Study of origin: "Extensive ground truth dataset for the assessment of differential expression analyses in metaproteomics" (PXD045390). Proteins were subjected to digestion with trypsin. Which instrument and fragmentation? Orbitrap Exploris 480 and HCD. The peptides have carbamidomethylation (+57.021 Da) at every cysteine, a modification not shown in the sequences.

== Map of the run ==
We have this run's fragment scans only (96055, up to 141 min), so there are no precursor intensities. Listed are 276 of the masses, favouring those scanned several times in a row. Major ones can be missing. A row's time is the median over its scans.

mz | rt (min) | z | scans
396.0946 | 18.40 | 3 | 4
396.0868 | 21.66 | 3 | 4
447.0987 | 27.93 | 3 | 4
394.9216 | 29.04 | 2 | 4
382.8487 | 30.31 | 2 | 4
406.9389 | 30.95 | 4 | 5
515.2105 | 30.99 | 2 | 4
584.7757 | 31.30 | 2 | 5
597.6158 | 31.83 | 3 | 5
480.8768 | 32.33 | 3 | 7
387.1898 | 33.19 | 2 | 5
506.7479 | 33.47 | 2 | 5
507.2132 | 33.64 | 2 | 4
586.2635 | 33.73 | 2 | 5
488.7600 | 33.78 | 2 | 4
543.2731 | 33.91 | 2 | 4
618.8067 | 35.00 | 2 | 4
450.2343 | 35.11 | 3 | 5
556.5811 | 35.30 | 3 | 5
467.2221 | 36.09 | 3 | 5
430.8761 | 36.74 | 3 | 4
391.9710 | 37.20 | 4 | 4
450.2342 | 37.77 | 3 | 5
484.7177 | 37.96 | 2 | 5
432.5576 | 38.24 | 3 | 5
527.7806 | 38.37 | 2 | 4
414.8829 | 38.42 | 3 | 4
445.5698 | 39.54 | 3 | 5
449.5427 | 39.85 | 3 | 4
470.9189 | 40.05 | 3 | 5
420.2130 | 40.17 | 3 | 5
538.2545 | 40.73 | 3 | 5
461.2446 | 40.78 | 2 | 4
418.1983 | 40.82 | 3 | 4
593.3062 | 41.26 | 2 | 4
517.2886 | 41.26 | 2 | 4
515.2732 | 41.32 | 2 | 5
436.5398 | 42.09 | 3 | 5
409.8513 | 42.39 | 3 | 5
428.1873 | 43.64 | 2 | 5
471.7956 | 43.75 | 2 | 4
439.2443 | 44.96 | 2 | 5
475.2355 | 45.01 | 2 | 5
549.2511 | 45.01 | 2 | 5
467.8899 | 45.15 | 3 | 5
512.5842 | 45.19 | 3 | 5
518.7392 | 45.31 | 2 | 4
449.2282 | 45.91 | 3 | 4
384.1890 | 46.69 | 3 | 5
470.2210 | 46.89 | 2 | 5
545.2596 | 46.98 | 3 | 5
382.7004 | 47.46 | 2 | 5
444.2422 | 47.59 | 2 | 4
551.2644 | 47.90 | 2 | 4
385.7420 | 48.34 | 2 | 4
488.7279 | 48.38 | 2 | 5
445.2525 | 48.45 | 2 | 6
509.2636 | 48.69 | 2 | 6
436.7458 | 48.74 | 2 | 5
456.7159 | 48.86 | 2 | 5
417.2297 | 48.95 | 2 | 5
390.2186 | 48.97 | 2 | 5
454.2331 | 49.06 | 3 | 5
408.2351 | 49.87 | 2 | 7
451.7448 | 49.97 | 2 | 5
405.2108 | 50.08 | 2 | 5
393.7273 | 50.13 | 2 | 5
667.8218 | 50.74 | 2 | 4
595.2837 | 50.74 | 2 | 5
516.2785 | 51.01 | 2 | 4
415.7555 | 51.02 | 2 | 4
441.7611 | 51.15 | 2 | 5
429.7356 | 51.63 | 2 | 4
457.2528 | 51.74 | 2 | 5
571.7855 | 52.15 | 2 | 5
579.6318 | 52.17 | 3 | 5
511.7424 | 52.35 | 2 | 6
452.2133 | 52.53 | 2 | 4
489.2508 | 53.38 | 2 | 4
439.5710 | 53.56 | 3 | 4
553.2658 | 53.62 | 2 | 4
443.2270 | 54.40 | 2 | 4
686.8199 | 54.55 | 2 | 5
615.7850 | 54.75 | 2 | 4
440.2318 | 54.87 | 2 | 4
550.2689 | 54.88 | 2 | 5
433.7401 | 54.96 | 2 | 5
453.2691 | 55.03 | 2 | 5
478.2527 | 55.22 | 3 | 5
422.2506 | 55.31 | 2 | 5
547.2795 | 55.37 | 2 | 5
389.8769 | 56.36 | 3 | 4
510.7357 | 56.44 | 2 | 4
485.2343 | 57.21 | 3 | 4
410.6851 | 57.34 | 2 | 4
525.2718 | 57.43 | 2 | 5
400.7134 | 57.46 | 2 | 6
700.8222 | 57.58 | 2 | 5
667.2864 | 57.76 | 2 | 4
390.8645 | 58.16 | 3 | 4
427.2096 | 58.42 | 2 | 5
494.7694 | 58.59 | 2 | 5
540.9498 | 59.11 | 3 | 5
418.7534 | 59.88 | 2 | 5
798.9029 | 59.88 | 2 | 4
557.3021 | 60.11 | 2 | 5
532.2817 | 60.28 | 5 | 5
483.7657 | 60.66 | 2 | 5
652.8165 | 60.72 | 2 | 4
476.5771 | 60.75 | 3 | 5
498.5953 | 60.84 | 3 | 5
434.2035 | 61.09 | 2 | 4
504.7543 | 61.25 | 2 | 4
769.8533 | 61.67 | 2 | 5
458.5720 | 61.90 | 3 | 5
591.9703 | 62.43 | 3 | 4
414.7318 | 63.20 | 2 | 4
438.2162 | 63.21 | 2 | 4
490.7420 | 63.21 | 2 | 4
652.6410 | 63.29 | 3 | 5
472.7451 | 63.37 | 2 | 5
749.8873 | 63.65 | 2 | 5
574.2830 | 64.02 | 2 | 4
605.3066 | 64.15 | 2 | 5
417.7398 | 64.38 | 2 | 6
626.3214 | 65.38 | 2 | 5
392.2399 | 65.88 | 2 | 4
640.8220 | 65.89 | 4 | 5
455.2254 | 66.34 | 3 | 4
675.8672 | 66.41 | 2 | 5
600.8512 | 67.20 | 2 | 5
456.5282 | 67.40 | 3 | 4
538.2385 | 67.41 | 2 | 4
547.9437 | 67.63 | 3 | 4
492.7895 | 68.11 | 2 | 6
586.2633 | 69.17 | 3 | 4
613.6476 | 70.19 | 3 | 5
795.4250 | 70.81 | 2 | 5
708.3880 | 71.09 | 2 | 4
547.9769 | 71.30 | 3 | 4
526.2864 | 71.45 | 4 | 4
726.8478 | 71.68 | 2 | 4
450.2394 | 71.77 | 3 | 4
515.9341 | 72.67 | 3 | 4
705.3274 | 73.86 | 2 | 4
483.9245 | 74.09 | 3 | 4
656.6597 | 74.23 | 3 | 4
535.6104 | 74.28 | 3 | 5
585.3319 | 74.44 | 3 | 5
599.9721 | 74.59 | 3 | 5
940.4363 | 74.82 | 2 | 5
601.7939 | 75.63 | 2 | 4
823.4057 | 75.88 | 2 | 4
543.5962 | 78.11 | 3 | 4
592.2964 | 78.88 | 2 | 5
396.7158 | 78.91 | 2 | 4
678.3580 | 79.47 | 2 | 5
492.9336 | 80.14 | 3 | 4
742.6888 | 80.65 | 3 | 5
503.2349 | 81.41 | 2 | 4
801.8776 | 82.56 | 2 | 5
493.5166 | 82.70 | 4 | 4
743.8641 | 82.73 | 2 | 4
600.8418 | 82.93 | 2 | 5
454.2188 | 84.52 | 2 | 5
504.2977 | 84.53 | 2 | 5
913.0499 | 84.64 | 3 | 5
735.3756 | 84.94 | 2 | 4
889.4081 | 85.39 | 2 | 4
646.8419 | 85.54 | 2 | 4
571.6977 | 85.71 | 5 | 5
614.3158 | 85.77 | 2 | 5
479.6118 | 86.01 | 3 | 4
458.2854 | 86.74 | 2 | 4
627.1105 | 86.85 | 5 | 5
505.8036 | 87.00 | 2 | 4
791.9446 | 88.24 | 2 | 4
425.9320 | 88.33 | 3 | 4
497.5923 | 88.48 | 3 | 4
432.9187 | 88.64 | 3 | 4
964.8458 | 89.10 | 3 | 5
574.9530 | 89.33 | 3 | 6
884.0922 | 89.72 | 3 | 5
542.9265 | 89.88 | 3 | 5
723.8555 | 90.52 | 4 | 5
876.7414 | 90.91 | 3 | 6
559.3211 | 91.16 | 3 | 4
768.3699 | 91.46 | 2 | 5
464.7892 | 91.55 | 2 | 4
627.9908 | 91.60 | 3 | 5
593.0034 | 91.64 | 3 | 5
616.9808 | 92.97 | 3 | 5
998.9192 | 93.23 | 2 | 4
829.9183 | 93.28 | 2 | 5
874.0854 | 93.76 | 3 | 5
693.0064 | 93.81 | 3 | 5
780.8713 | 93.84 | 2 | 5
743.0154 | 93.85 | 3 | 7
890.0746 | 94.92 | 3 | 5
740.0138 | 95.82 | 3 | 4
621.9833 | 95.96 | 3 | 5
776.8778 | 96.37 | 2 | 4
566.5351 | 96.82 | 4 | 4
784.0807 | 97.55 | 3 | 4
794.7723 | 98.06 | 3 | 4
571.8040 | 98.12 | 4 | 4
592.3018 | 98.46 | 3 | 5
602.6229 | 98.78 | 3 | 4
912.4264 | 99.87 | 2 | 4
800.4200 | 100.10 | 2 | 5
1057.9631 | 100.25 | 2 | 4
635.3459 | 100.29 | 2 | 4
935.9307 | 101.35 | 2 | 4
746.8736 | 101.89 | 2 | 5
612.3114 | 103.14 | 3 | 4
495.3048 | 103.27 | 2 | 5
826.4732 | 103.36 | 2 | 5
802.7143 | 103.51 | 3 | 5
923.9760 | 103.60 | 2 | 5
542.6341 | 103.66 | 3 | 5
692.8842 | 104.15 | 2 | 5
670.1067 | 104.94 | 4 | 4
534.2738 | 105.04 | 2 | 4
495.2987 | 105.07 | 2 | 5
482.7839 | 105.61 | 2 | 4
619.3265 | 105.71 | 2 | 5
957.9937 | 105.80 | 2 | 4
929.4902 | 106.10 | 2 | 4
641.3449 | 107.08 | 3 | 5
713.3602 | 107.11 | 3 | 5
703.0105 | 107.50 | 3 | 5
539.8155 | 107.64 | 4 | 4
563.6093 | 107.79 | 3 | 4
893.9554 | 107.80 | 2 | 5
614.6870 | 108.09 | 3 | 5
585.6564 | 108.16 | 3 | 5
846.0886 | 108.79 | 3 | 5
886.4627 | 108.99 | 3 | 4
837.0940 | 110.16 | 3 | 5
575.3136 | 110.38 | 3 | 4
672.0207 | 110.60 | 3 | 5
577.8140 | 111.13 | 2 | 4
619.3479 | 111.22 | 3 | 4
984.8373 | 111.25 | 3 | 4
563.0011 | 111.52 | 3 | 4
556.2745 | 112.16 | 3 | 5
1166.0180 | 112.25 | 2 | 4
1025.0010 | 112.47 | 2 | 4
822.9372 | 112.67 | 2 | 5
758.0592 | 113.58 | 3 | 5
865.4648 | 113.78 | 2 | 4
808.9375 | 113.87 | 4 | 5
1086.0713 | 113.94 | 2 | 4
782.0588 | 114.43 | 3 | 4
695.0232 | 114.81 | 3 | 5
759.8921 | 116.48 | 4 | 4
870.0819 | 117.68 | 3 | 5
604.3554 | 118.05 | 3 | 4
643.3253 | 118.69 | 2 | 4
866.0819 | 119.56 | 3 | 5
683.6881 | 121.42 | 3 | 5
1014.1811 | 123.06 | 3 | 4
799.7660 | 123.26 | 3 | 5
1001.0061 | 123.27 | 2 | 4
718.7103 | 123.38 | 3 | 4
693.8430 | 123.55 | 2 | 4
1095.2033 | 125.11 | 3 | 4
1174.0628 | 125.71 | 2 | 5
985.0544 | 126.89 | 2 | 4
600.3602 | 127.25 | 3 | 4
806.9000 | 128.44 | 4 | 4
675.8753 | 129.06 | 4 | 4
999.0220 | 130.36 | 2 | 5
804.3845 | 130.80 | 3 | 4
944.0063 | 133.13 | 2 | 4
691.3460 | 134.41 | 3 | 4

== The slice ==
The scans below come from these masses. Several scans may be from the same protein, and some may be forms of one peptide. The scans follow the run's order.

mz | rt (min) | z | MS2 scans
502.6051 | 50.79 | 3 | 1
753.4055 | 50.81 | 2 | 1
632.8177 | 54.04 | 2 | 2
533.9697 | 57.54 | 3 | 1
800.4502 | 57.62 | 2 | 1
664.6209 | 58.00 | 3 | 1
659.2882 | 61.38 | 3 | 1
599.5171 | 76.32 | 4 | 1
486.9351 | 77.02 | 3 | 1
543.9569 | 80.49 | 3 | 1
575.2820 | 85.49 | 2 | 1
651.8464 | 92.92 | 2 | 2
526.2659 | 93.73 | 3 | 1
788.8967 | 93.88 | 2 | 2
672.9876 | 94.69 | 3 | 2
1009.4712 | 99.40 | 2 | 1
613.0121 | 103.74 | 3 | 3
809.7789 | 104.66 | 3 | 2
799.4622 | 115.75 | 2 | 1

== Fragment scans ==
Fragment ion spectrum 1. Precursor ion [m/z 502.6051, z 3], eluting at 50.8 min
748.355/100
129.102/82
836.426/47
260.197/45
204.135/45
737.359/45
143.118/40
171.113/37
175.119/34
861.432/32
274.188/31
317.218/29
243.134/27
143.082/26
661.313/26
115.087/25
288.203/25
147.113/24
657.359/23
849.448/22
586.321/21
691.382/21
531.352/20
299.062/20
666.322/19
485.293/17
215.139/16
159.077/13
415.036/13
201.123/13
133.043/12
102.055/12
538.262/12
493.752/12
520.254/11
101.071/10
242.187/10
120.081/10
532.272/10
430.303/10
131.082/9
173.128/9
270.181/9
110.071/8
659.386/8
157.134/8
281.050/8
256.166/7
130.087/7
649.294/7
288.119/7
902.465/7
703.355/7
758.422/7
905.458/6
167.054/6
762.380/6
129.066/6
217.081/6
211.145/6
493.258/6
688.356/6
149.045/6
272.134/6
Interpretation: LKGASEATGCTILGK
Certainty: 99%
Source protein: Cysteine synthase (cysB, Q1MHT9, Rhizobium johnstonii)
Labelled peaks:
- 102.055: imm(E)
- 129.102: y1-H2O
- 130.087: y1-NH3
- 133.043: imm(C(cam))
- 147.113: y1
- 204.135: y2
- 242.187: b2
- 288.119: internal ASE
- 317.218: y3
- 430.303: y4
- 531.352: y5
- 586.321: b6
- 657.359: b7
- 688.356: y14-NH3(2+)
- 691.382: y6
- 849.448: y8
Probably mixed in: AALSEEDIR, 2+, precursor 502.26. Ions: b2 143.082, y1 175.119, b3 256.166, y2 288.203, y4 532.272, y5 661.313, y7 861.432

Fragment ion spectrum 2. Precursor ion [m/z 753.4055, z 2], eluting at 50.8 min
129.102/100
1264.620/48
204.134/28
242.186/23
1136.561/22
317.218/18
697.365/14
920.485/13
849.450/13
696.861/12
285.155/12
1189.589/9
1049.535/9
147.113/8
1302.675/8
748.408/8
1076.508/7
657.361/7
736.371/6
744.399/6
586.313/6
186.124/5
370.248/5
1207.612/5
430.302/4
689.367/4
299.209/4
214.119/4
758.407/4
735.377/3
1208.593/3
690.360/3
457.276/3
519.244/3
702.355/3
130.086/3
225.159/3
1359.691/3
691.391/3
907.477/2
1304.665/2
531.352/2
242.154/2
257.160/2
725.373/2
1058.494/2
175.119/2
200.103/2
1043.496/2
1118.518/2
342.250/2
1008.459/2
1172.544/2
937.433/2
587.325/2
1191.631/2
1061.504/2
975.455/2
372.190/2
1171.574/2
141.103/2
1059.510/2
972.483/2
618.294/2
Same neutral mass as scan 1, in a different charge state and at about the same time. Recurring here: that scan's b7, y1, y2, y3, y4, y5, y6 and y8.
Interpretation: LKGASEATGCTILGK
Certainty: 99%
Source protein: Cysteine synthase (cysB, Q1MHT9, Rhizobium johnstonii)
Labelled peaks:
- 129.102: y1-H2O
- 130.086: y1-NH3
- 147.113: y1
- 186.124: y2-H2O
- 204.134: y2
- 225.159: b2-NH3
- 242.186: b2
- 257.160: internal KGA
- 299.209: b3
- 317.218: y3
- 342.250: a4
- 370.248: b4
- 430.302: y4
- 457.276: b5
- 531.352: y5
- 586.313: b6
- 657.361: b7
- 691.391: y6
- 696.861: y14(2+)
- 697.365: y14(2+)+i
- 744.399: precursor-H2O(2+)
- 748.408: y7
- 758.407: b8
- 849.450: y8
- 920.485: y9
- 975.455: b10
- 1049.535: y10
- 1058.494: b11-H2O
- 1076.508: b11
- 1136.561: y11
- 1171.574: b12-H2O
- 1189.589: b12
- 1207.612: y12
- 1264.620: y13
- 1302.675: b13
- 1359.691: b14

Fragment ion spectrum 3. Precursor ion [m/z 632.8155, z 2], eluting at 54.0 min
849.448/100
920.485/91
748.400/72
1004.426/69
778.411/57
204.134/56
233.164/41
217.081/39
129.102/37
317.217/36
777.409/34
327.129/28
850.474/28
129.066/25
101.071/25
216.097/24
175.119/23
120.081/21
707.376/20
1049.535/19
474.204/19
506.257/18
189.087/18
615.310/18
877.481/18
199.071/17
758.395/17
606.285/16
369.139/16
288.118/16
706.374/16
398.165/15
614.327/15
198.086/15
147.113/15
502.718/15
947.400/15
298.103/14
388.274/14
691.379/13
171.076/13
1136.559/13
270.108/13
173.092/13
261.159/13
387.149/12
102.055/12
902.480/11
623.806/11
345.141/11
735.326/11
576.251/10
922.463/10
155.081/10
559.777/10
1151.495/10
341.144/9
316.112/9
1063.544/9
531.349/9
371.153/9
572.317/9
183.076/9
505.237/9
Compared with scan 1, this peptide measures about 241.18 Da lighter. Shared peaks include scan 1's y1, y2, y3, y5, y6 and y8. Shifted by that mass: that scan's b6 to 345.141 (b4 here).
Interpretation: GASEATGCTILGK
Certainty: 99%
Source protein: Cysteine synthase (cysB, Q1MHT9, Rhizobium johnstonii)
Labelled peaks:
- 101.071: a2
- 102.055: imm(E)
- 129.066: b2
- 129.102: y1-H2O
- 147.113: y1
- 155.081: internal AT-H2O
- 173.092: internal AT
- 189.087: internal SE-CO
- 198.086: b3-H2O
- 199.071: internal SE-H2O
- 204.134: y2
- 216.097: b3
- 217.081: internal SE
- 270.108: internal ASE-H2O
- 288.118: internal ASE
- 317.217: y3
- 327.129: b4-H2O
- 345.141: b4
- 398.165: b5-H2O
- 531.349: y5
- 559.777: y11-H2O(2+)
- 623.806: precursor-H2O(2+)
- 691.379: y6
- 748.400: y7
- 849.448: y8
- 902.480: y9-H2O
- 920.485: y9
- 1049.535: y10
- 1136.559: y11
Probably mixed in: IFGPDETESNR, 2+, precursor 632.79. Ions: y1 175.119, b2 261.159, y4 505.237, y5 606.285, y6 735.326, y8 947.400, y9 1004.426, y10 1151.495

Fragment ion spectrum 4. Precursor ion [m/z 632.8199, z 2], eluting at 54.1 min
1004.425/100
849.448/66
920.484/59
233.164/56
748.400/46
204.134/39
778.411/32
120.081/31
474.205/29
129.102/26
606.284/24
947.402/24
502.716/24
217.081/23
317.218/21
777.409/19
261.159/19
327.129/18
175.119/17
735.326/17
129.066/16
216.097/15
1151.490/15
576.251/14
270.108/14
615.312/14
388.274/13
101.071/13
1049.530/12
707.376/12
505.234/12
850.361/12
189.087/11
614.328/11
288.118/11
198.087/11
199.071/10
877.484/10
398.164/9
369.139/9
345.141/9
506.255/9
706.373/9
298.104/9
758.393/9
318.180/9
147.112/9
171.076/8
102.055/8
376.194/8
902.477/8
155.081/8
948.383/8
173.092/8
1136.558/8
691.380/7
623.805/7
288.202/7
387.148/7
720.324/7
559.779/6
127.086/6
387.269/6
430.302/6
Same precursor as scan 3 and at about the same time. The peaks in common include scan 3's y2, y3, y6, y7, y8, y9, y10 and y11.
Interpretation: GASEATGCTILGK
Certainty: 90%
Source protein: Cysteine synthase (cysB, Q1MHT9, Rhizobium johnstonii)
Labelled peaks:
- 101.071: a2
- 102.055: imm(E)
- 129.066: b2
- 129.102: y1-H2O
- 147.112: y1
- 198.087: b3-H2O
- 204.134: y2
- 216.097: b3
- 270.108: internal ASE-H2O
- 288.118: internal ASE
- 317.218: y3
- 327.129: b4-H2O
- 345.141: b4
- 398.164: b5-H2O
- 430.302: y4
- 559.779: y11-H2O(2+)
- 623.805: precursor-H2O(2+)
- 691.380: y6
- 748.400: y7
- 849.448: y8
- 902.477: y9-H2O
- 920.484: y9
- 1049.530: y10
- 1136.558: y11
Probably mixed in: IFGPDETESNR, 2+, precursor 632.79. Ions: y1 175.119, b2 261.159, b3 318.180, y3 376.194, y4 505.234, y5 606.284, y6 735.326, y8 947.402, y9 1004.425, y10 1151.490

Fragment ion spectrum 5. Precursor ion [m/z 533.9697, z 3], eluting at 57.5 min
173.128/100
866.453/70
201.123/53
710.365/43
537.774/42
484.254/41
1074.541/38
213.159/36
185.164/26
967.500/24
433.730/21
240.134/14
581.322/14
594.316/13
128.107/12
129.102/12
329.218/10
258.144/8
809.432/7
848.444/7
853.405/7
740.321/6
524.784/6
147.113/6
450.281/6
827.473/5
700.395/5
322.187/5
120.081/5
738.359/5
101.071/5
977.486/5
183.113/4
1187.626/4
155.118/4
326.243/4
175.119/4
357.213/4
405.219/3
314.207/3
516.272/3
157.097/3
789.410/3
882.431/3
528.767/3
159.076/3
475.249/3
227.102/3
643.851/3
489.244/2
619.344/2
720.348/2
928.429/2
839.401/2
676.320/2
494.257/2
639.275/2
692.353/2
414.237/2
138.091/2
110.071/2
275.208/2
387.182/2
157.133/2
Interpretation: TVIVIPETQSQEKK
Certainty: 99%
Source protein: Cysteine synthase (cysB, Q1MHT9, Rhizobium johnstonii)
Labelled peaks:
- 101.071: imm(Q)
- 129.102: y1-H2O
- 147.113: y1
- 173.128: a2
- 183.113: b2-H2O
- 185.164: internal VI-CO
- 201.123: b2
- 213.159: internal VI
- 227.102: internal PE
- 258.144: y4-NH3(2+)
- 275.208: y2
- 314.207: b3
- 326.243: internal IVI
- 489.244: y8(2+)
- 528.767: y9-H2O(2+)
- 537.774: y9(2+)
- 594.316: y10(2+)
- 619.344: y5
- 643.851: y11(2+)
- 700.395: y12(2+)
- 848.444: y7
- 977.486: y8
- 1074.541: y9
- 1187.626: y10

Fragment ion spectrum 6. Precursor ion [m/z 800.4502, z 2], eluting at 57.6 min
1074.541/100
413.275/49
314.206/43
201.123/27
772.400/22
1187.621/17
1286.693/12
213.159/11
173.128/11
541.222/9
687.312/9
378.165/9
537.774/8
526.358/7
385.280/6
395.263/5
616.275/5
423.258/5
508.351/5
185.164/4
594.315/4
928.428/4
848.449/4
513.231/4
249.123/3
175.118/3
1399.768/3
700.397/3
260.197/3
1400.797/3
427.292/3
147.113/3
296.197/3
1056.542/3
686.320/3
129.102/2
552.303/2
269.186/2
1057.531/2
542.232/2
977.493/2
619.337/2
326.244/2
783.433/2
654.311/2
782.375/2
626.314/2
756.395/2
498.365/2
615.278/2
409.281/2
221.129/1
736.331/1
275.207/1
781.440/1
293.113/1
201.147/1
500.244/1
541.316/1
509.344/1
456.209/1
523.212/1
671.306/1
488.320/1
Same neutral mass as scan 5, in a different charge state and at about the same time. The peaks in common include scan 5's y5, y7, y8, y9, y9(2+), y10, y10(2+) and y12(2+).
Interpretation: TVIVIPETQSQEKK
Certainty: 99%
Source protein: Cysteine synthase (cysB, Q1MHT9, Rhizobium johnstonii)
Labelled peaks:
- 129.102: y1-H2O
- 147.113: y1
- 173.128: a2
- 185.164: internal VI-CO
- 201.123: b2
- 213.159: internal VI
- 275.207: y2
- 296.197: b3-H2O
- 314.206: b3
- 326.244: internal IVI
- 385.280: a4
- 395.263: b4-H2O
- 413.275: b4
- 456.209: internal PETQ
- 498.365: a5
- 508.351: b5-H2O
- 526.358: b5
- 537.774: y9(2+)
- 594.315: y10(2+)
- 619.337: y5
- 700.397: y12(2+)
- 848.449: y7
- 977.493: y8
- 1074.541: y9
- 1187.621: y10
- 1286.693: y11
- 1399.768: y12

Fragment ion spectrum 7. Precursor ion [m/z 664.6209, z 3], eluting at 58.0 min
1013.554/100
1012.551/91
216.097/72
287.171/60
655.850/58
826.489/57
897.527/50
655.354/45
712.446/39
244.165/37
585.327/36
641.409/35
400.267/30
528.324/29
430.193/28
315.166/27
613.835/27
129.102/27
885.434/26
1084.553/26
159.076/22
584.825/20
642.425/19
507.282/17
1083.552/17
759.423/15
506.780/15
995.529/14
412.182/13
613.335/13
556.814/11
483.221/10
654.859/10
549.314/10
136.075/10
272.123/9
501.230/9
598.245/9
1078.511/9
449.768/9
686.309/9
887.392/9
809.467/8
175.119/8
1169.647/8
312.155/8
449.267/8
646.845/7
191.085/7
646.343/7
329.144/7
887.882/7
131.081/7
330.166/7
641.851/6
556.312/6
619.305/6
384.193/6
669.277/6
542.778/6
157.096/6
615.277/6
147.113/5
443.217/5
Interpretation: M[+15.9949]ACEEGQEDHLTDLATR
Certainty: 60%
Source protein: Cell division protein ZapA (RL4004, Q1MC38, Rhizobium johnstonii), if the peptide is right
Labelled peaks:
- 175.119: y1
- 191.085: a2
- 330.166: y6-NH3(2+)
- 887.392: y15(2+)

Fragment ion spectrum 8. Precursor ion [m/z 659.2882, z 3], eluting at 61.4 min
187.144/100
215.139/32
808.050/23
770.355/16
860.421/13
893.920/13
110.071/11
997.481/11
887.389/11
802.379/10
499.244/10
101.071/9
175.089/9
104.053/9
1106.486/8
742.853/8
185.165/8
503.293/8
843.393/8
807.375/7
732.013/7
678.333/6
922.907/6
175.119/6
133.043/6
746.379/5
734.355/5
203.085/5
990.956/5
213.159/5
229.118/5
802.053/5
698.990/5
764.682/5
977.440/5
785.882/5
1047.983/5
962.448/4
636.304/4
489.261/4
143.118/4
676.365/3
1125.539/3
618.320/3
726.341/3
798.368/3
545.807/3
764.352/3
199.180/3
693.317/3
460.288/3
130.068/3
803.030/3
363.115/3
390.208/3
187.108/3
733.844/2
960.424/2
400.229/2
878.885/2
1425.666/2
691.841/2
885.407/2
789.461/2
Interpretation: MACEEGQEDHLTDLATR
Certainty: 99%
Source protein: Cell division protein ZapA (RL4004, Q1MC38, Rhizobium johnstonii)
Labelled peaks:
- 101.071: imm(Q)
- 104.053: imm(M)
- 110.071: imm(H)
- 133.043: imm(C(cam))
- 175.089: a2
- 175.119: y1
- 203.085: b2
- 363.115: b3
- 460.288: y4
- 676.365: y6
- 678.333: y12(2+)
- 733.844: y13-H2O(2+)
- 742.853: y13(2+)
- 798.368: y14-H2O(2+)
- 807.375: y14(2+)
- 887.389: y15(2+)
- 922.907: y16(2+)
Probably mixed in: TLIDVNGHTDSTGSLQHNQDLSQR, 4+, precursor 659.82. Ions: b2 215.139, y3 390.208, y4 503.293, y5 618.320, y6 746.379, y7 860.421, y8 997.481, y9 1125.539

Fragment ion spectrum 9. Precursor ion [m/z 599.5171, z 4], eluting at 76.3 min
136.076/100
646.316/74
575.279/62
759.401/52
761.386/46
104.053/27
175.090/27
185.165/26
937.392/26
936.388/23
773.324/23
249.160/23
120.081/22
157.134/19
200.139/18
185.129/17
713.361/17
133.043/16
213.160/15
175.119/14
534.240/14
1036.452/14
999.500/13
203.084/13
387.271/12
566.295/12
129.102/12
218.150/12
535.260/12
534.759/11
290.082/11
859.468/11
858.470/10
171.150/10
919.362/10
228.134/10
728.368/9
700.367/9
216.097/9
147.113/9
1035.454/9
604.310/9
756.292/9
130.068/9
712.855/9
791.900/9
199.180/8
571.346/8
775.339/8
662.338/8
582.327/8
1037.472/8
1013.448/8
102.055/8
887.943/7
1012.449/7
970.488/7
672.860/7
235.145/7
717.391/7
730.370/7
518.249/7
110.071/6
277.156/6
Interpretation: MACEEGQEDHLTDLATRFDR selected as M+1
Certainty: 60%
Source protein: Cell division protein ZapA (RL4004, Q1MC38, Rhizobium johnstonii), if the peptide is right
Labelled peaks:
- 102.055: imm(E)
- 104.053: imm(M)
- 110.071: imm(H)
- 120.081: imm(F)
- 133.043: imm(C(cam))
- 175.090: a2
- 175.119: y1
- 203.084: b2
- 672.860: y11(2+)
- 730.370: y12(2+)

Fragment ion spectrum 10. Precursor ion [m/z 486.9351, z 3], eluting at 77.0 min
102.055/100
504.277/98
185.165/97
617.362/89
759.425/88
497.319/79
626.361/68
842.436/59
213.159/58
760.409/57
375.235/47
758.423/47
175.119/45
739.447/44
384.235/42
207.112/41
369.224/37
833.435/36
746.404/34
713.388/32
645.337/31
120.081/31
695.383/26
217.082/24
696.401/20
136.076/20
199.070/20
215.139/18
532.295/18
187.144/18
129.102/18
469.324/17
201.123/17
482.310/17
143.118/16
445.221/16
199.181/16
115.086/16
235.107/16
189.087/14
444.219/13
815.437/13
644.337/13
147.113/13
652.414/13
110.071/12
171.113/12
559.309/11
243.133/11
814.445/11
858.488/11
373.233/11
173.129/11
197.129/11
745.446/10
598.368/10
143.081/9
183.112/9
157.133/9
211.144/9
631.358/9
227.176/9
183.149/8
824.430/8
Interpretation: RVAGLESELESLR
Certainty: 99%
Source protein: Cell division protein ZapA (RL4004, Q1MC38, Rhizobium johnstonii)
Labelled peaks:
- 102.055: imm(E)
- 120.081: b2-NH3(2+)
- 175.119: y1
- 375.235: y3
- 384.235: b4
- 469.324: a5
- 497.319: b5
- 504.277: y4
- 598.368: a6
- 617.362: y5
- 626.361: b6
- 695.383: b7-H2O
- 713.388: b7
- 746.404: y6
- 814.445: a8
- 824.430: b8-H2O
- 833.435: y7
- 842.436: b8

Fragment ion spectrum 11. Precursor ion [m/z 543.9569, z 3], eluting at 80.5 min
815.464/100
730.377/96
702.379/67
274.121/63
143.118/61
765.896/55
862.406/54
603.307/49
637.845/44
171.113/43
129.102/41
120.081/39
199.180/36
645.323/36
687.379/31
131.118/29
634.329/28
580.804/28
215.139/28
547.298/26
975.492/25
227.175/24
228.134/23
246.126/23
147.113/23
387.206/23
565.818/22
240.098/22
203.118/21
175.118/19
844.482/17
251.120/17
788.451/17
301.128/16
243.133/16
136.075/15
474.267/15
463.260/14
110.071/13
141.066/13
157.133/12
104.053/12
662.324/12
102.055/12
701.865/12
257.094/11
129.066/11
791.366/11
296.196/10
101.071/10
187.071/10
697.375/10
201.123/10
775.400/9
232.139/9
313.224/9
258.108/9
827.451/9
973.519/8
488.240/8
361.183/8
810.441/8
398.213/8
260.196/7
Interpretation: VAGLESELESLRGNR
Certainty: 90%
Source protein: Cell division protein ZapA (RL4004, Q1MC38, Rhizobium johnstonii)
Labelled peaks:
- 102.055: imm(E)
- 143.118: a2
- 171.113: b2
- 175.118: y1
- 228.134: b3
- 243.133: y4-NH3(2+)
- 580.804: y10(2+)
- 634.329: b12-NH3(2+)
- 645.323: y11(2+)
- 701.865: y12(2+)
- 730.377: y13(2+)
- 765.896: y14(2+)
Probably mixed in: LLAEDPFQR, 2+, precursor 544.79. Ions: b2 227.175, y4 547.298, y5 662.324, y6 791.366, y7 862.406, y8 975.492

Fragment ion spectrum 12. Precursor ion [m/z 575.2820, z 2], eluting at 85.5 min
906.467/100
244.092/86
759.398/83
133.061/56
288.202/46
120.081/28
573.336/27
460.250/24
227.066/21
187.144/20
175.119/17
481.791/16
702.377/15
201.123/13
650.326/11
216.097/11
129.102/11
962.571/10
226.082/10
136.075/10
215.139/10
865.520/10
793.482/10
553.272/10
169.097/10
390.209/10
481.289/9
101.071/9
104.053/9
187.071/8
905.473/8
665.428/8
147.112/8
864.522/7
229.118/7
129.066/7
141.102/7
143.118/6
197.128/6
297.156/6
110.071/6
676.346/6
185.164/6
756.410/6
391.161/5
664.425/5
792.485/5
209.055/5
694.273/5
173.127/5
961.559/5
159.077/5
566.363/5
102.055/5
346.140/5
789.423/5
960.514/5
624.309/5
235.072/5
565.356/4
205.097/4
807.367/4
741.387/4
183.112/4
Interpretation: DQFGEIGDLR
Certainty: 99%
Source protein: Cell division protein ZapA (RL4004, Q1MC38, Rhizobium johnstonii)
Labelled peaks:
- 101.071: imm(Q)
- 102.055: imm(E)
- 120.081: imm(F)
- 159.077: internal GE-CO
- 175.119: y1
- 187.071: internal GE
- 201.123: internal DL-CO
- 205.097: internal FG
- 216.097: a2
- 226.082: b2-H2O
- 227.066: b2-NH3
- 229.118: internal DL
- 244.092: b2
- 288.202: y2
- 391.161: b3
- 460.250: y4
- 573.336: y5
- 702.377: y6
- 741.387: y7-H2O
- 759.398: y7
- 906.467: y8

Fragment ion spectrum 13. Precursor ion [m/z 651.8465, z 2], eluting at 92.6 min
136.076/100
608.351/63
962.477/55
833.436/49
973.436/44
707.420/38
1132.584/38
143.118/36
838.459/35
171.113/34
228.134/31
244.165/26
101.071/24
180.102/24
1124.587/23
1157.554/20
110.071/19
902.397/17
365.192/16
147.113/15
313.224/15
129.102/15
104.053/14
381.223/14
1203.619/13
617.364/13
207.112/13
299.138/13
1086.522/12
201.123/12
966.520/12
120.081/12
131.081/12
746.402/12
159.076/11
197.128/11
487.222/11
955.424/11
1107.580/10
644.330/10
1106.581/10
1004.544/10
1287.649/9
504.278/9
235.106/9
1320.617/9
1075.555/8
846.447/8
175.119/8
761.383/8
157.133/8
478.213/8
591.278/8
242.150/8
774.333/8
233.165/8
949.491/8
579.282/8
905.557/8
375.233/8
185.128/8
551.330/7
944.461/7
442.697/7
Against scan 10, this peptide measures about 156.11 Da lighter. The peaks in common include scan 10's y1, y3, y4, y5, y6 and y7. Moved by the same mass: scan 10's b4 to 228.134 (b3 here).
Interpretation: VAGLESELESLR
Certainty: 99%
Source protein: Cell division protein ZapA (RL4004, Q1MC38, Rhizobium johnstonii)
Labelled peaks:
- 143.118: a2
- 171.113: b2
- 175.119: y1
- 228.134: b3
- 242.150: internal AGL
- 365.192: y6-NH3(2+)
- 375.233: y3
- 504.278: y4
- 617.364: y5
- 746.402: y6
- 833.436: y7
- 944.461: y8-H2O
- 962.477: y8
- 1075.555: y9
- 1132.584: y10
- 1203.619: y11

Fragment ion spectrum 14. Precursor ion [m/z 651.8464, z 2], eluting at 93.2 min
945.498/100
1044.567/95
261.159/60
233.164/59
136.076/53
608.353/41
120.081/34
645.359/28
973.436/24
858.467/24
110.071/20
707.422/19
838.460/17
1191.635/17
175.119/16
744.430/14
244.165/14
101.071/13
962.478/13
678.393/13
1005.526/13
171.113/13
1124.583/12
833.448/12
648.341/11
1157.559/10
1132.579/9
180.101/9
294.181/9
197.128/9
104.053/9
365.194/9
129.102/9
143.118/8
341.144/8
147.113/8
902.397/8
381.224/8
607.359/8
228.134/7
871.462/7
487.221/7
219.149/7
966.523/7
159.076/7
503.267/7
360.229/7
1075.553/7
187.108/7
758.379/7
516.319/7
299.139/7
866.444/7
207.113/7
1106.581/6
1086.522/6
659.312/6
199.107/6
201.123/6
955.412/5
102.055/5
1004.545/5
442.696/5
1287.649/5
Same precursor as scan 13. Recurring here: scan 13's b2, b3, y1, y8, y9 and y10.
Interpretation: VAGLESELESLR
Certainty: 90%
Source protein: Cell division protein ZapA (RL4004, Q1MC38, Rhizobium johnstonii)
Labelled peaks:
- 102.055: imm(E)
- 143.118: a2
- 171.113: b2
- 175.119: y1
- 228.134: b3
- 365.194: y6-NH3(2+)
- 962.478: y8
- 1075.553: y9
- 1132.579: y10

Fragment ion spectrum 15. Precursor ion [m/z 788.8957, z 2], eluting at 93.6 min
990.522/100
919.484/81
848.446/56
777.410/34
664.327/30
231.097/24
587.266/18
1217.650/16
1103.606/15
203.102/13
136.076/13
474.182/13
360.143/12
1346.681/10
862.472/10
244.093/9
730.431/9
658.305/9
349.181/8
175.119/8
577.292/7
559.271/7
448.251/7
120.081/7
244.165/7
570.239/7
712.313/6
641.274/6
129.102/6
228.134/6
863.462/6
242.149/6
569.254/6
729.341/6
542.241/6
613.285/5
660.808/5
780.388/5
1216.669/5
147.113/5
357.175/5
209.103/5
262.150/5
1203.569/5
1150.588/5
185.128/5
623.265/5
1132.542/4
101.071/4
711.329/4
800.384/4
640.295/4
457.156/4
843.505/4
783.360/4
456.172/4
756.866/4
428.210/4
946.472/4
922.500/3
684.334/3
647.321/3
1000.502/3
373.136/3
Interpretation: TEENLAAALSEVSSR
Certainty: 99%
Source protein: Cell division protein ZapA (RL4004, Q1MC38, Rhizobium johnstonii)
Labelled peaks:
- 175.119: y1
- 185.128: internal LA
- 203.102: a2
- 228.134: internal NL
- 231.097: b2
- 244.093: internal EN
- 262.150: y2
- 349.181: y3
- 357.175: internal ENL
- 360.143: b3
- 373.136: internal EEN
- 448.251: y4
- 456.172: b4-H2O
- 457.156: b4-NH3
- 474.182: b4
- 559.271: a5
- 569.254: b5-H2O
- 570.239: b5-NH3
- 577.292: y5
- 587.266: b5
- 640.295: b6-H2O
- 641.274: b6-NH3
- 658.305: b6
- 664.327: y6
- 711.329: b7-H2O
- 712.313: b7-NH3
- 729.341: b7
- 777.410: y7
- 780.388: precursor-NH3(2+)
- 783.360: b8-NH3
- 800.384: b8
- 848.446: y8
- 919.484: y9
- 990.522: y10
- 1000.502: b10
- 1103.606: y11
- 1217.650: y12
- 1346.681: y13

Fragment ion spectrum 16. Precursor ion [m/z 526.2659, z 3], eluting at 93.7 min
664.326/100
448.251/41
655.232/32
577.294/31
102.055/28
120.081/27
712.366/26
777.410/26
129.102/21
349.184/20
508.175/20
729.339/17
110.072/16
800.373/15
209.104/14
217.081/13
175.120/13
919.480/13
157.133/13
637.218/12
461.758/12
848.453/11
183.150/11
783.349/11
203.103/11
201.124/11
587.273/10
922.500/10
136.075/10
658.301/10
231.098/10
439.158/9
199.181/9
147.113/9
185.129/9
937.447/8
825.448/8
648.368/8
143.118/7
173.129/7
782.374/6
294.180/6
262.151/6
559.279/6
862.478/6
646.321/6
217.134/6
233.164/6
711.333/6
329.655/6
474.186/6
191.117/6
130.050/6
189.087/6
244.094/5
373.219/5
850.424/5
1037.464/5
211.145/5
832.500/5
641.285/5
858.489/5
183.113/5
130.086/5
The same neutral mass as scan 15, at another charge and at about the same time. Shared peaks include scan 15's y2, y3, y4, y5, y6, y7, y8 and y9.
Interpretation: TEENLAAALSEVSSR
Certainty: 99%
Source protein: Cell division protein ZapA (RL4004, Q1MC38, Rhizobium johnstonii)
Labelled peaks:
- 102.055: imm(E)
- 157.133: internal LA-CO
- 173.129: internal LS-CO
- 175.120: y1
- 183.113: internal LS-H2O
- 185.129: internal LA
- 189.087: internal SE-CO
- 201.124: internal LS
- 203.103: a2
- 217.081: internal SE
- 231.098: b2
- 244.094: internal EN
- 262.151: y2
- 349.184: y3
- 448.251: y4
- 474.186: b4
- 559.279: y5-H2O
- 577.294: y5
- 587.273: b5
- 641.285: b6-NH3
- 646.321: y6-H2O
- 658.301: b6
- 664.326: y6
- 711.333: b7-H2O
- 729.339: b7
- 777.410: y7
- 782.374: b8-H2O
- 783.349: b8-NH3
- 800.373: b8
- 848.453: y8
- 919.480: y9
Probably mixed in: HADDSEPLSM[+15.9949]LAFK, 3+, precursor 526.25. Ions: y1 147.113, b2 209.104, y2 294.180, b4 439.158, b6 655.232, y6 712.366, y7 825.448

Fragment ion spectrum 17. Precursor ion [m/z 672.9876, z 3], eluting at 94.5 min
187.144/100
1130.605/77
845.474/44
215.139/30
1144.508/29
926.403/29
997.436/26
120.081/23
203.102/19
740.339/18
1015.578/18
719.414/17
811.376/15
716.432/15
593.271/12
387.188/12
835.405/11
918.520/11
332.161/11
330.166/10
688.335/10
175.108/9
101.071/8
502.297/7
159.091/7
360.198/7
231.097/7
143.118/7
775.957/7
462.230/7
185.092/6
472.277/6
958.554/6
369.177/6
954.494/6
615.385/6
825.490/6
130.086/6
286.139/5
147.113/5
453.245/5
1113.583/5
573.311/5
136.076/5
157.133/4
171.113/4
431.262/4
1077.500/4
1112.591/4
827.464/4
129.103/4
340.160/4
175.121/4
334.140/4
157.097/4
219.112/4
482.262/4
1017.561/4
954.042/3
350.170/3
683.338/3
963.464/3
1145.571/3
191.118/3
Interpretation: TEPNGAIWANQFDNVANR
Certainty: 90%
Source protein: Cysteine synthase (cysB, Q1MHT9, Rhizobium johnstonii)
Labelled peaks:
- 101.071: imm(Q)
- 120.081: imm(F)
- 159.091: imm(W)
- 175.121: y1
- 203.102: a2
- 231.097: b2
- 360.198: y3
- 573.311: y5
- 683.338: b7
- 688.335: y6
- 835.405: y7
- 963.464: y8
- 1077.500: y9
Probably mixed in: TIDGIETLANGIK, 2+, precursor 672.87. Ions: y1 147.113, b2 215.139, b3 330.166, b4 387.188, y4 431.262, y5 502.297, y6 615.385, y7 716.432, y8 845.474, y9 958.554, y10 1015.578, y11 1130.605

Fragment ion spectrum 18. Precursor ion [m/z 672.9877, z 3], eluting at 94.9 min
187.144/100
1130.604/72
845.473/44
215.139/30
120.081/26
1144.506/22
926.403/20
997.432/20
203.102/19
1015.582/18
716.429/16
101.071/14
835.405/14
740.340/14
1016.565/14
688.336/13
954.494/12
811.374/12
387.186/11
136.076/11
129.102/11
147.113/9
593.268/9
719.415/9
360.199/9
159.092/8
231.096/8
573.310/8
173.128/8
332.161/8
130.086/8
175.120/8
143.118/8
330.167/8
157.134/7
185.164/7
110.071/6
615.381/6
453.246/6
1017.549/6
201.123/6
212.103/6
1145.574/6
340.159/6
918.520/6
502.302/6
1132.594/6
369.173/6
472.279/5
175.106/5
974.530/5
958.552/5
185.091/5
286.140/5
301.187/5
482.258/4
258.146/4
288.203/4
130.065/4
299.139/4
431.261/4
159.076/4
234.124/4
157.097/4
Same precursor as scan 17 and at about the same time. The peaks in common include scan 17's b2, y1, y3, y5, y6 and y7.
Interpretation: TEPNGAIWANQFDNVANR
Certainty: 90%
Source protein: Cysteine synthase (cysB, Q1MHT9, Rhizobium johnstonii)
Labelled peaks:
- 101.071: imm(Q)
- 120.081: imm(F)
- 159.092: imm(W)
- 175.120: y1
- 203.102: a2
- 231.096: b2
- 360.199: y3
- 573.310: y5
- 688.336: y6
- 835.405: y7
Probably mixed in: TIDGIETLANGIK, 2+, precursor 672.87. Ions: y1 147.113, b2 215.139, b3 330.167, b4 387.186, y4 431.261, y6 615.381, y7 716.429, y8 845.473, y9 958.552, y10 1015.582, y11 1130.604

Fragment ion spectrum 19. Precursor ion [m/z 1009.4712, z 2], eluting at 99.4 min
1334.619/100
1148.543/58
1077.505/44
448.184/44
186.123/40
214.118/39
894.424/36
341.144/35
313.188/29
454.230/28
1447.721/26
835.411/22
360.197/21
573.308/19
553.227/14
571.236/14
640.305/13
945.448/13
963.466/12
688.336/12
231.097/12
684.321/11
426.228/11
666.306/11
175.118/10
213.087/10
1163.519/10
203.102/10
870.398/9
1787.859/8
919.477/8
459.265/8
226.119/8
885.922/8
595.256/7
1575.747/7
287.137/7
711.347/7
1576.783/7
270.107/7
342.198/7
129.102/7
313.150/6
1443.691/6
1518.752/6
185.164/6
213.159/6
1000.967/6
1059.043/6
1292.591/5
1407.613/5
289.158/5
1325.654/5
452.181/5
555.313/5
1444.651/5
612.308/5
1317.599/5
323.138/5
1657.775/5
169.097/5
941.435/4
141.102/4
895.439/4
Relative to scan 18, this peptide measures about 0.99 Da heavier. The peaks in common include that scan's b2, y1, y3, y5, y6 and y7.
Interpretation: TEPN[+0.9840]GAIWANQFDNVANR
Certainty: 95%
Source protein: Cysteine synthase (cysB, Q1MHT9, Rhizobium johnstonii)
Labelled peaks:
- 175.118: y1
- 186.123: internal NV-CO
- 203.102: a2
- 213.087: b2-H2O
- 214.118: internal NV
- 231.097: b2
- 270.107: internal PN[+0.9840]G
- 289.158: y2
- 341.144: internal PN[+0.9840]GA
- 360.197: y3
- 454.230: internal PN[+0.9840]GAI
- 459.265: y4
- 553.227: b6-H2O
- 571.236: b6
- 573.308: y5
- 640.305: internal PN[+0.9840]GAIW
- 666.306: b7-H2O
- 684.321: b7
- 688.336: y6
- 835.411: y7
- 870.398: b8
- 885.922: y16-NH3(2+)
- 894.424: y16(2+)
- 941.435: b9
- 945.448: y8-H2O
- 963.466: y8
- 1000.967: precursor-NH3(2+)
- 1077.505: y9
- 1148.543: y10
- 1317.599: y11-NH3
- 1334.619: y11
- 1447.721: y12
- 1518.752: y13
- 1575.747: y14
- 1787.859: y16

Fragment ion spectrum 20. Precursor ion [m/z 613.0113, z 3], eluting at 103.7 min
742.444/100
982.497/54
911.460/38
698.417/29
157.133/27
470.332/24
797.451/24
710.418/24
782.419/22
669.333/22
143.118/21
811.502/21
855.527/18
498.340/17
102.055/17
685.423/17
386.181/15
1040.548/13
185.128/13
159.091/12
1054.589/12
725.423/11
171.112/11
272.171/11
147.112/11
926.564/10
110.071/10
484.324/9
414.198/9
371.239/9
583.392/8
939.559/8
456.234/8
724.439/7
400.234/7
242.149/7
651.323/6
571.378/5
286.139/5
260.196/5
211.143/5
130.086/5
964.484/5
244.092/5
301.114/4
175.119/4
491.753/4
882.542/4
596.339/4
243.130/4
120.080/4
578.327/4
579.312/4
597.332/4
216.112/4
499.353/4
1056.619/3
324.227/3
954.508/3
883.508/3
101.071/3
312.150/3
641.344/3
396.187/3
Interpretation: TFHPSVLEAIGNTPLIK
Certainty: 99%
Source protein: Cysteine synthase (cysB, Q1MHT9, Rhizobium johnstonii)
Labelled peaks:
- 102.055: imm(E)
- 110.071: imm(H)
- 120.080: imm(F)
- 130.086: y1-NH3
- 147.112: y1
- 157.133: internal AI-CO
- 185.128: internal AI
- 211.143: internal PL
- 242.149: internal AIG
- 260.196: y2
- 324.227: internal PLI
- 386.181: b3
- 456.234: b8(2+)
- 470.332: y4
- 491.753: b9(2+)
- 571.378: y5
- 651.323: b6-H2O
- 669.333: b6
- 685.423: y6
- 724.439: y7-H2O
- 725.423: y7-NH3
- 742.444: y7
- 782.419: b7
- 855.527: y8
- 911.460: b8
- 926.564: y9
- 954.508: a9
- 964.484: b9-H2O
- 982.497: b9
Probably mixed in: GLDGAIDVIVPR, 2+, precursor 612.85. Ions: b2 171.112, y1 175.119, y2 272.171, b3 286.139, y3 371.239, b5 414.198, y4 484.324, y5 583.392, y6 698.417, y7 811.502, y8 882.542, y9 939.559, y10 1054.589

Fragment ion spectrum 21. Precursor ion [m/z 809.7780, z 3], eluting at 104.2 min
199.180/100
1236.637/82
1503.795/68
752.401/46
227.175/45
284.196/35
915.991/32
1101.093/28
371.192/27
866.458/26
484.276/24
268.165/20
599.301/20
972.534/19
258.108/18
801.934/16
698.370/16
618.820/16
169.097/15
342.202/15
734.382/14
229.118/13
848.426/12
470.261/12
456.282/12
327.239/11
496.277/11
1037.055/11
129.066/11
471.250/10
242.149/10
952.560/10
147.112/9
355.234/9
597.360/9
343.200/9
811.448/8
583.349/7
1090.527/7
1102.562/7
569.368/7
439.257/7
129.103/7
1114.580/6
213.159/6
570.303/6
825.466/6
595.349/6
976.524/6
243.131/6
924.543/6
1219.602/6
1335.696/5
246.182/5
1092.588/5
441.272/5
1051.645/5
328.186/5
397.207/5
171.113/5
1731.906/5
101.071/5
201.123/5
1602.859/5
Interpretation: LLGAELVEVPAVPYKNPNNYVK
Certainty: 99%
Source protein: Cysteine synthase (cysB, Q1MHT9, Rhizobium johnstonii)
Labelled peaks:
- 101.071: internal GA-CO
- 129.066: internal GA
- 129.103: y1-H2O
- 147.112: y1
- 169.097: internal PA
- 171.113: internal LG
- 199.180: a2
- 201.123: internal VE-CO
- 213.159: internal LV
- 227.175: b2
- 229.118: internal VE
- 242.149: internal LGA
- 246.182: y2
- 258.108: internal GAE
- 268.165: internal VPA
- 284.196: b3
- 327.239: a4
- 328.186: internal VEV
- 342.202: internal ELV
- 355.234: b4
- 371.192: internal LGAE
- 397.207: internal EVPA
- 441.272: internal LVEV
- 456.282: a5
- 484.276: b5
- 569.368: a6
- 597.360: b6
- 618.820: y10(2+)
- 734.382: y6
- 752.401: y13(2+)
- 801.934: y14(2+)
- 825.466: b8
- 848.426: y7
- 866.458: y15(2+)
- 915.991: y16(2+)
- 924.543: b9
- 972.534: y17(2+)
- 976.524: y8
- 1037.055: y18(2+)
- 1101.093: y20(2+)
- 1219.602: y10-NH3
- 1236.637: y10
- 1335.696: y11
- 1503.795: y13
- 1602.859: y14
- 1731.906: y15

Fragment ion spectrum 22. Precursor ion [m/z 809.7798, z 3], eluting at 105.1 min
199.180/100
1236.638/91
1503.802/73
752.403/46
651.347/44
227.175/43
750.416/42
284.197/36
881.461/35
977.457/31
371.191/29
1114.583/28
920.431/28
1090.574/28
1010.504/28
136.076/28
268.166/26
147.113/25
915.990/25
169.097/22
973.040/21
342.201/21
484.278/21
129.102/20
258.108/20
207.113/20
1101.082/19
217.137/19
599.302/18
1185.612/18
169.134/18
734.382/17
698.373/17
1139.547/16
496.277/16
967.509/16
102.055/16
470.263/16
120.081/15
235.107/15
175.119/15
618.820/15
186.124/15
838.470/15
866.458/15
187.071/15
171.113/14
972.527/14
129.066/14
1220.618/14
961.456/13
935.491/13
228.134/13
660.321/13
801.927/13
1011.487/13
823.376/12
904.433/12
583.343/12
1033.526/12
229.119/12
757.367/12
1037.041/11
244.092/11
Same precursor as scan 21. Shared peaks include scan 21's y13, y13(2+), y14(2+), y15(2+), y16(2+), y17(2+), y18(2+) and y20(2+).
Interpretation: LLGAELVEVPAVPYKNPNNYVK
Certainty: 99%
Source protein: Cysteine synthase (cysB, Q1MHT9, Rhizobium johnstonii)
Labelled peaks:
- 102.055: imm(E)
- 129.066: internal GA
- 129.102: y1-H2O
- 136.076: imm(Y)
- 147.113: y1
- 169.097: internal PA
- 171.113: internal LG
- 199.180: a2
- 227.175: b2
- 229.119: internal VE
- 258.108: internal GAE
- 268.166: internal VPA
- 284.197: b3
- 342.201: internal ELV
- 371.191: internal LGAE
- 484.278: b5
- 618.820: y10(2+)
- 734.382: y6
- 752.403: y13(2+)
- 801.927: y14(2+)
- 838.470: b16-H2O(2+)
- 866.458: y15(2+)
- 915.990: y16(2+)
- 972.527: y17(2+)
- 1037.041: y18(2+)
- 1101.082: y20(2+)
- 1236.638: y10
- 1503.802: y13
Probably mixed in: QDRPM[+15.9949]LYGPTNEEMVTDIFR, 3+, precursor 810.04. Ions: y1 175.119, b2 244.092, y5 651.347, y6 750.416, b6 757.367, b7 920.431, b8 977.457

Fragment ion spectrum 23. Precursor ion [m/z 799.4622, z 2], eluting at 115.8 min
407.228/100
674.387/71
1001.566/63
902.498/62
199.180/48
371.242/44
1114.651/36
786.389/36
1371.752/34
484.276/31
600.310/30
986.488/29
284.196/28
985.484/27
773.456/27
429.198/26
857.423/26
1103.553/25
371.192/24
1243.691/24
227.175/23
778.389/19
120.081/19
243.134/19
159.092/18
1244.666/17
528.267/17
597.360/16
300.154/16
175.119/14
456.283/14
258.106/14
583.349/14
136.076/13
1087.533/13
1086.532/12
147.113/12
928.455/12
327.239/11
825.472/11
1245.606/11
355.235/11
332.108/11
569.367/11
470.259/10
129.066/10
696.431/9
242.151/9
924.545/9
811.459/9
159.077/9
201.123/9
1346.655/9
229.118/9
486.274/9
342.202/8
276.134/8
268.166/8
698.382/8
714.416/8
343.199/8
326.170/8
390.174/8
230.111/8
Compared with scan 21, the neutral mass is about 829.40 Da lighter. Shared peaks include scan 21's b2, b3, b4, b5, b6, b8, b9 and y1. Moved by the same mass: that scan's y10 to 407.228 (y3 here), y13 to 674.387 (y6 here), y14 to 773.456 (y7 here), y15 to 902.498 (y8 here).
Interpretation: LLGAELVEVPAVPYK
Certainty: 99%
Source protein: Cysteine synthase (cysB, Q1MHT9, Rhizobium johnstonii)
Labelled peaks:
- 129.066: internal GA
- 136.076: imm(Y)
- 147.113: y1
- 199.180: a2
- 201.123: internal VE-CO
- 227.175: b2
- 229.118: internal VE
- 242.151: internal LGA
- 243.134: internal EL
- 268.166: internal VPA
- 284.196: b3
- 326.170: internal EVP
- 327.239: a4
- 342.202: internal ELV
- 355.235: b4
- 371.192: internal LGAE
- 407.228: y3
- 456.283: a5
- 484.276: b5
- 569.367: a6
- 597.360: b6
- 674.387: y6
- 696.431: b7
- 773.456: y7
- 825.472: b8
- 902.498: y8
- 924.545: b9
- 1001.566: y9
- 1114.651: y10
- 1243.691: y11
- 1371.752: y13
Probably mixed in: ADIEVFQNMTGTTGAAWNDPVR, 3+, precursor 798.38. Ions: y1 175.119, b3 300.154, y3 371.242, b4 429.198, b5 528.267, y5 600.310, y6 786.389, y7 857.423, y9 985.484, y10 1086.532

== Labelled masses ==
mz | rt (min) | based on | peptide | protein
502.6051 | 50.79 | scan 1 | LKGASEATGCTILGK | cysB
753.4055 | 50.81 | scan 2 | LKGASEATGCTILGK | cysB
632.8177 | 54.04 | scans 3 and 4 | GASEATGCTILGK | cysB
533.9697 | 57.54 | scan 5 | TVIVIPETQSQEKK | cysB
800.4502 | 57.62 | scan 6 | TVIVIPETQSQEKK | cysB
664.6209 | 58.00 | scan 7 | M[+15.9949]ACEEGQEDHLTDLATR (uncertain) | Cell division protein ZapA (Q1MC38), if the peptide is right
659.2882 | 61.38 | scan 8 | MACEEGQEDHLTDLATR | Cell division protein ZapA (Q1MC38)
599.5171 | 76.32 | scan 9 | MACEEGQEDHLTDLATRFDR selected as M+1 (uncertain) | Cell division protein ZapA (Q1MC38), if the peptide is right
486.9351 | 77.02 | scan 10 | RVAGLESELESLR | Cell division protein ZapA (Q1MC38)
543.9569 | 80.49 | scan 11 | VAGLESELESLRGNR | Cell division protein ZapA (Q1MC38)
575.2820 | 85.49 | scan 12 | DQFGEIGDLR | Cell division protein ZapA (Q1MC38)
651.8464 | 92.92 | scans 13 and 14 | VAGLESELESLR | Cell division protein ZapA (Q1MC38)
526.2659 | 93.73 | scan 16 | TEENLAAALSEVSSR | Cell division protein ZapA (Q1MC38)
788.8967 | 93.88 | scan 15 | TEENLAAALSEVSSR | Cell division protein ZapA (Q1MC38)
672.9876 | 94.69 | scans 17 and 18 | TEPNGAIWANQFDNVANR | cysB
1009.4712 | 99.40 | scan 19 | TEPN[+0.9840]GAIWANQFDNVANR | cysB
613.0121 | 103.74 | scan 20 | TFHPSVLEAIGNTPLIK | cysB
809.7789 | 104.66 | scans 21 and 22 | LLGAELVEVPAVPYKNPNNYVK | cysB
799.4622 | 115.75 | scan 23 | LLGAELVEVPAVPYK | cysB

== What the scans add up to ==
- Scans 1, 2, 3, 4, 5, 6, 17, 18, 19, 20, 21, 22 and 23: 7 peptides of Cysteine synthase (cysB, Q1MHT9, Rhizobium johnstonii). These scans cover residues 2-33, 90-103, 108-129 and 141-158 of its 345 residues.
- Scans 8, 10, 11, 12, 13, 14, 15 and 16: 6 peptides of Cell division protein ZapA (RL4004, Q1MC38, Rhizobium johnstonii). These scans cover residues 15-31, 41-50, 69-84 and 94-108 of its 125 residues. Scans 7 and 9 may belong here too.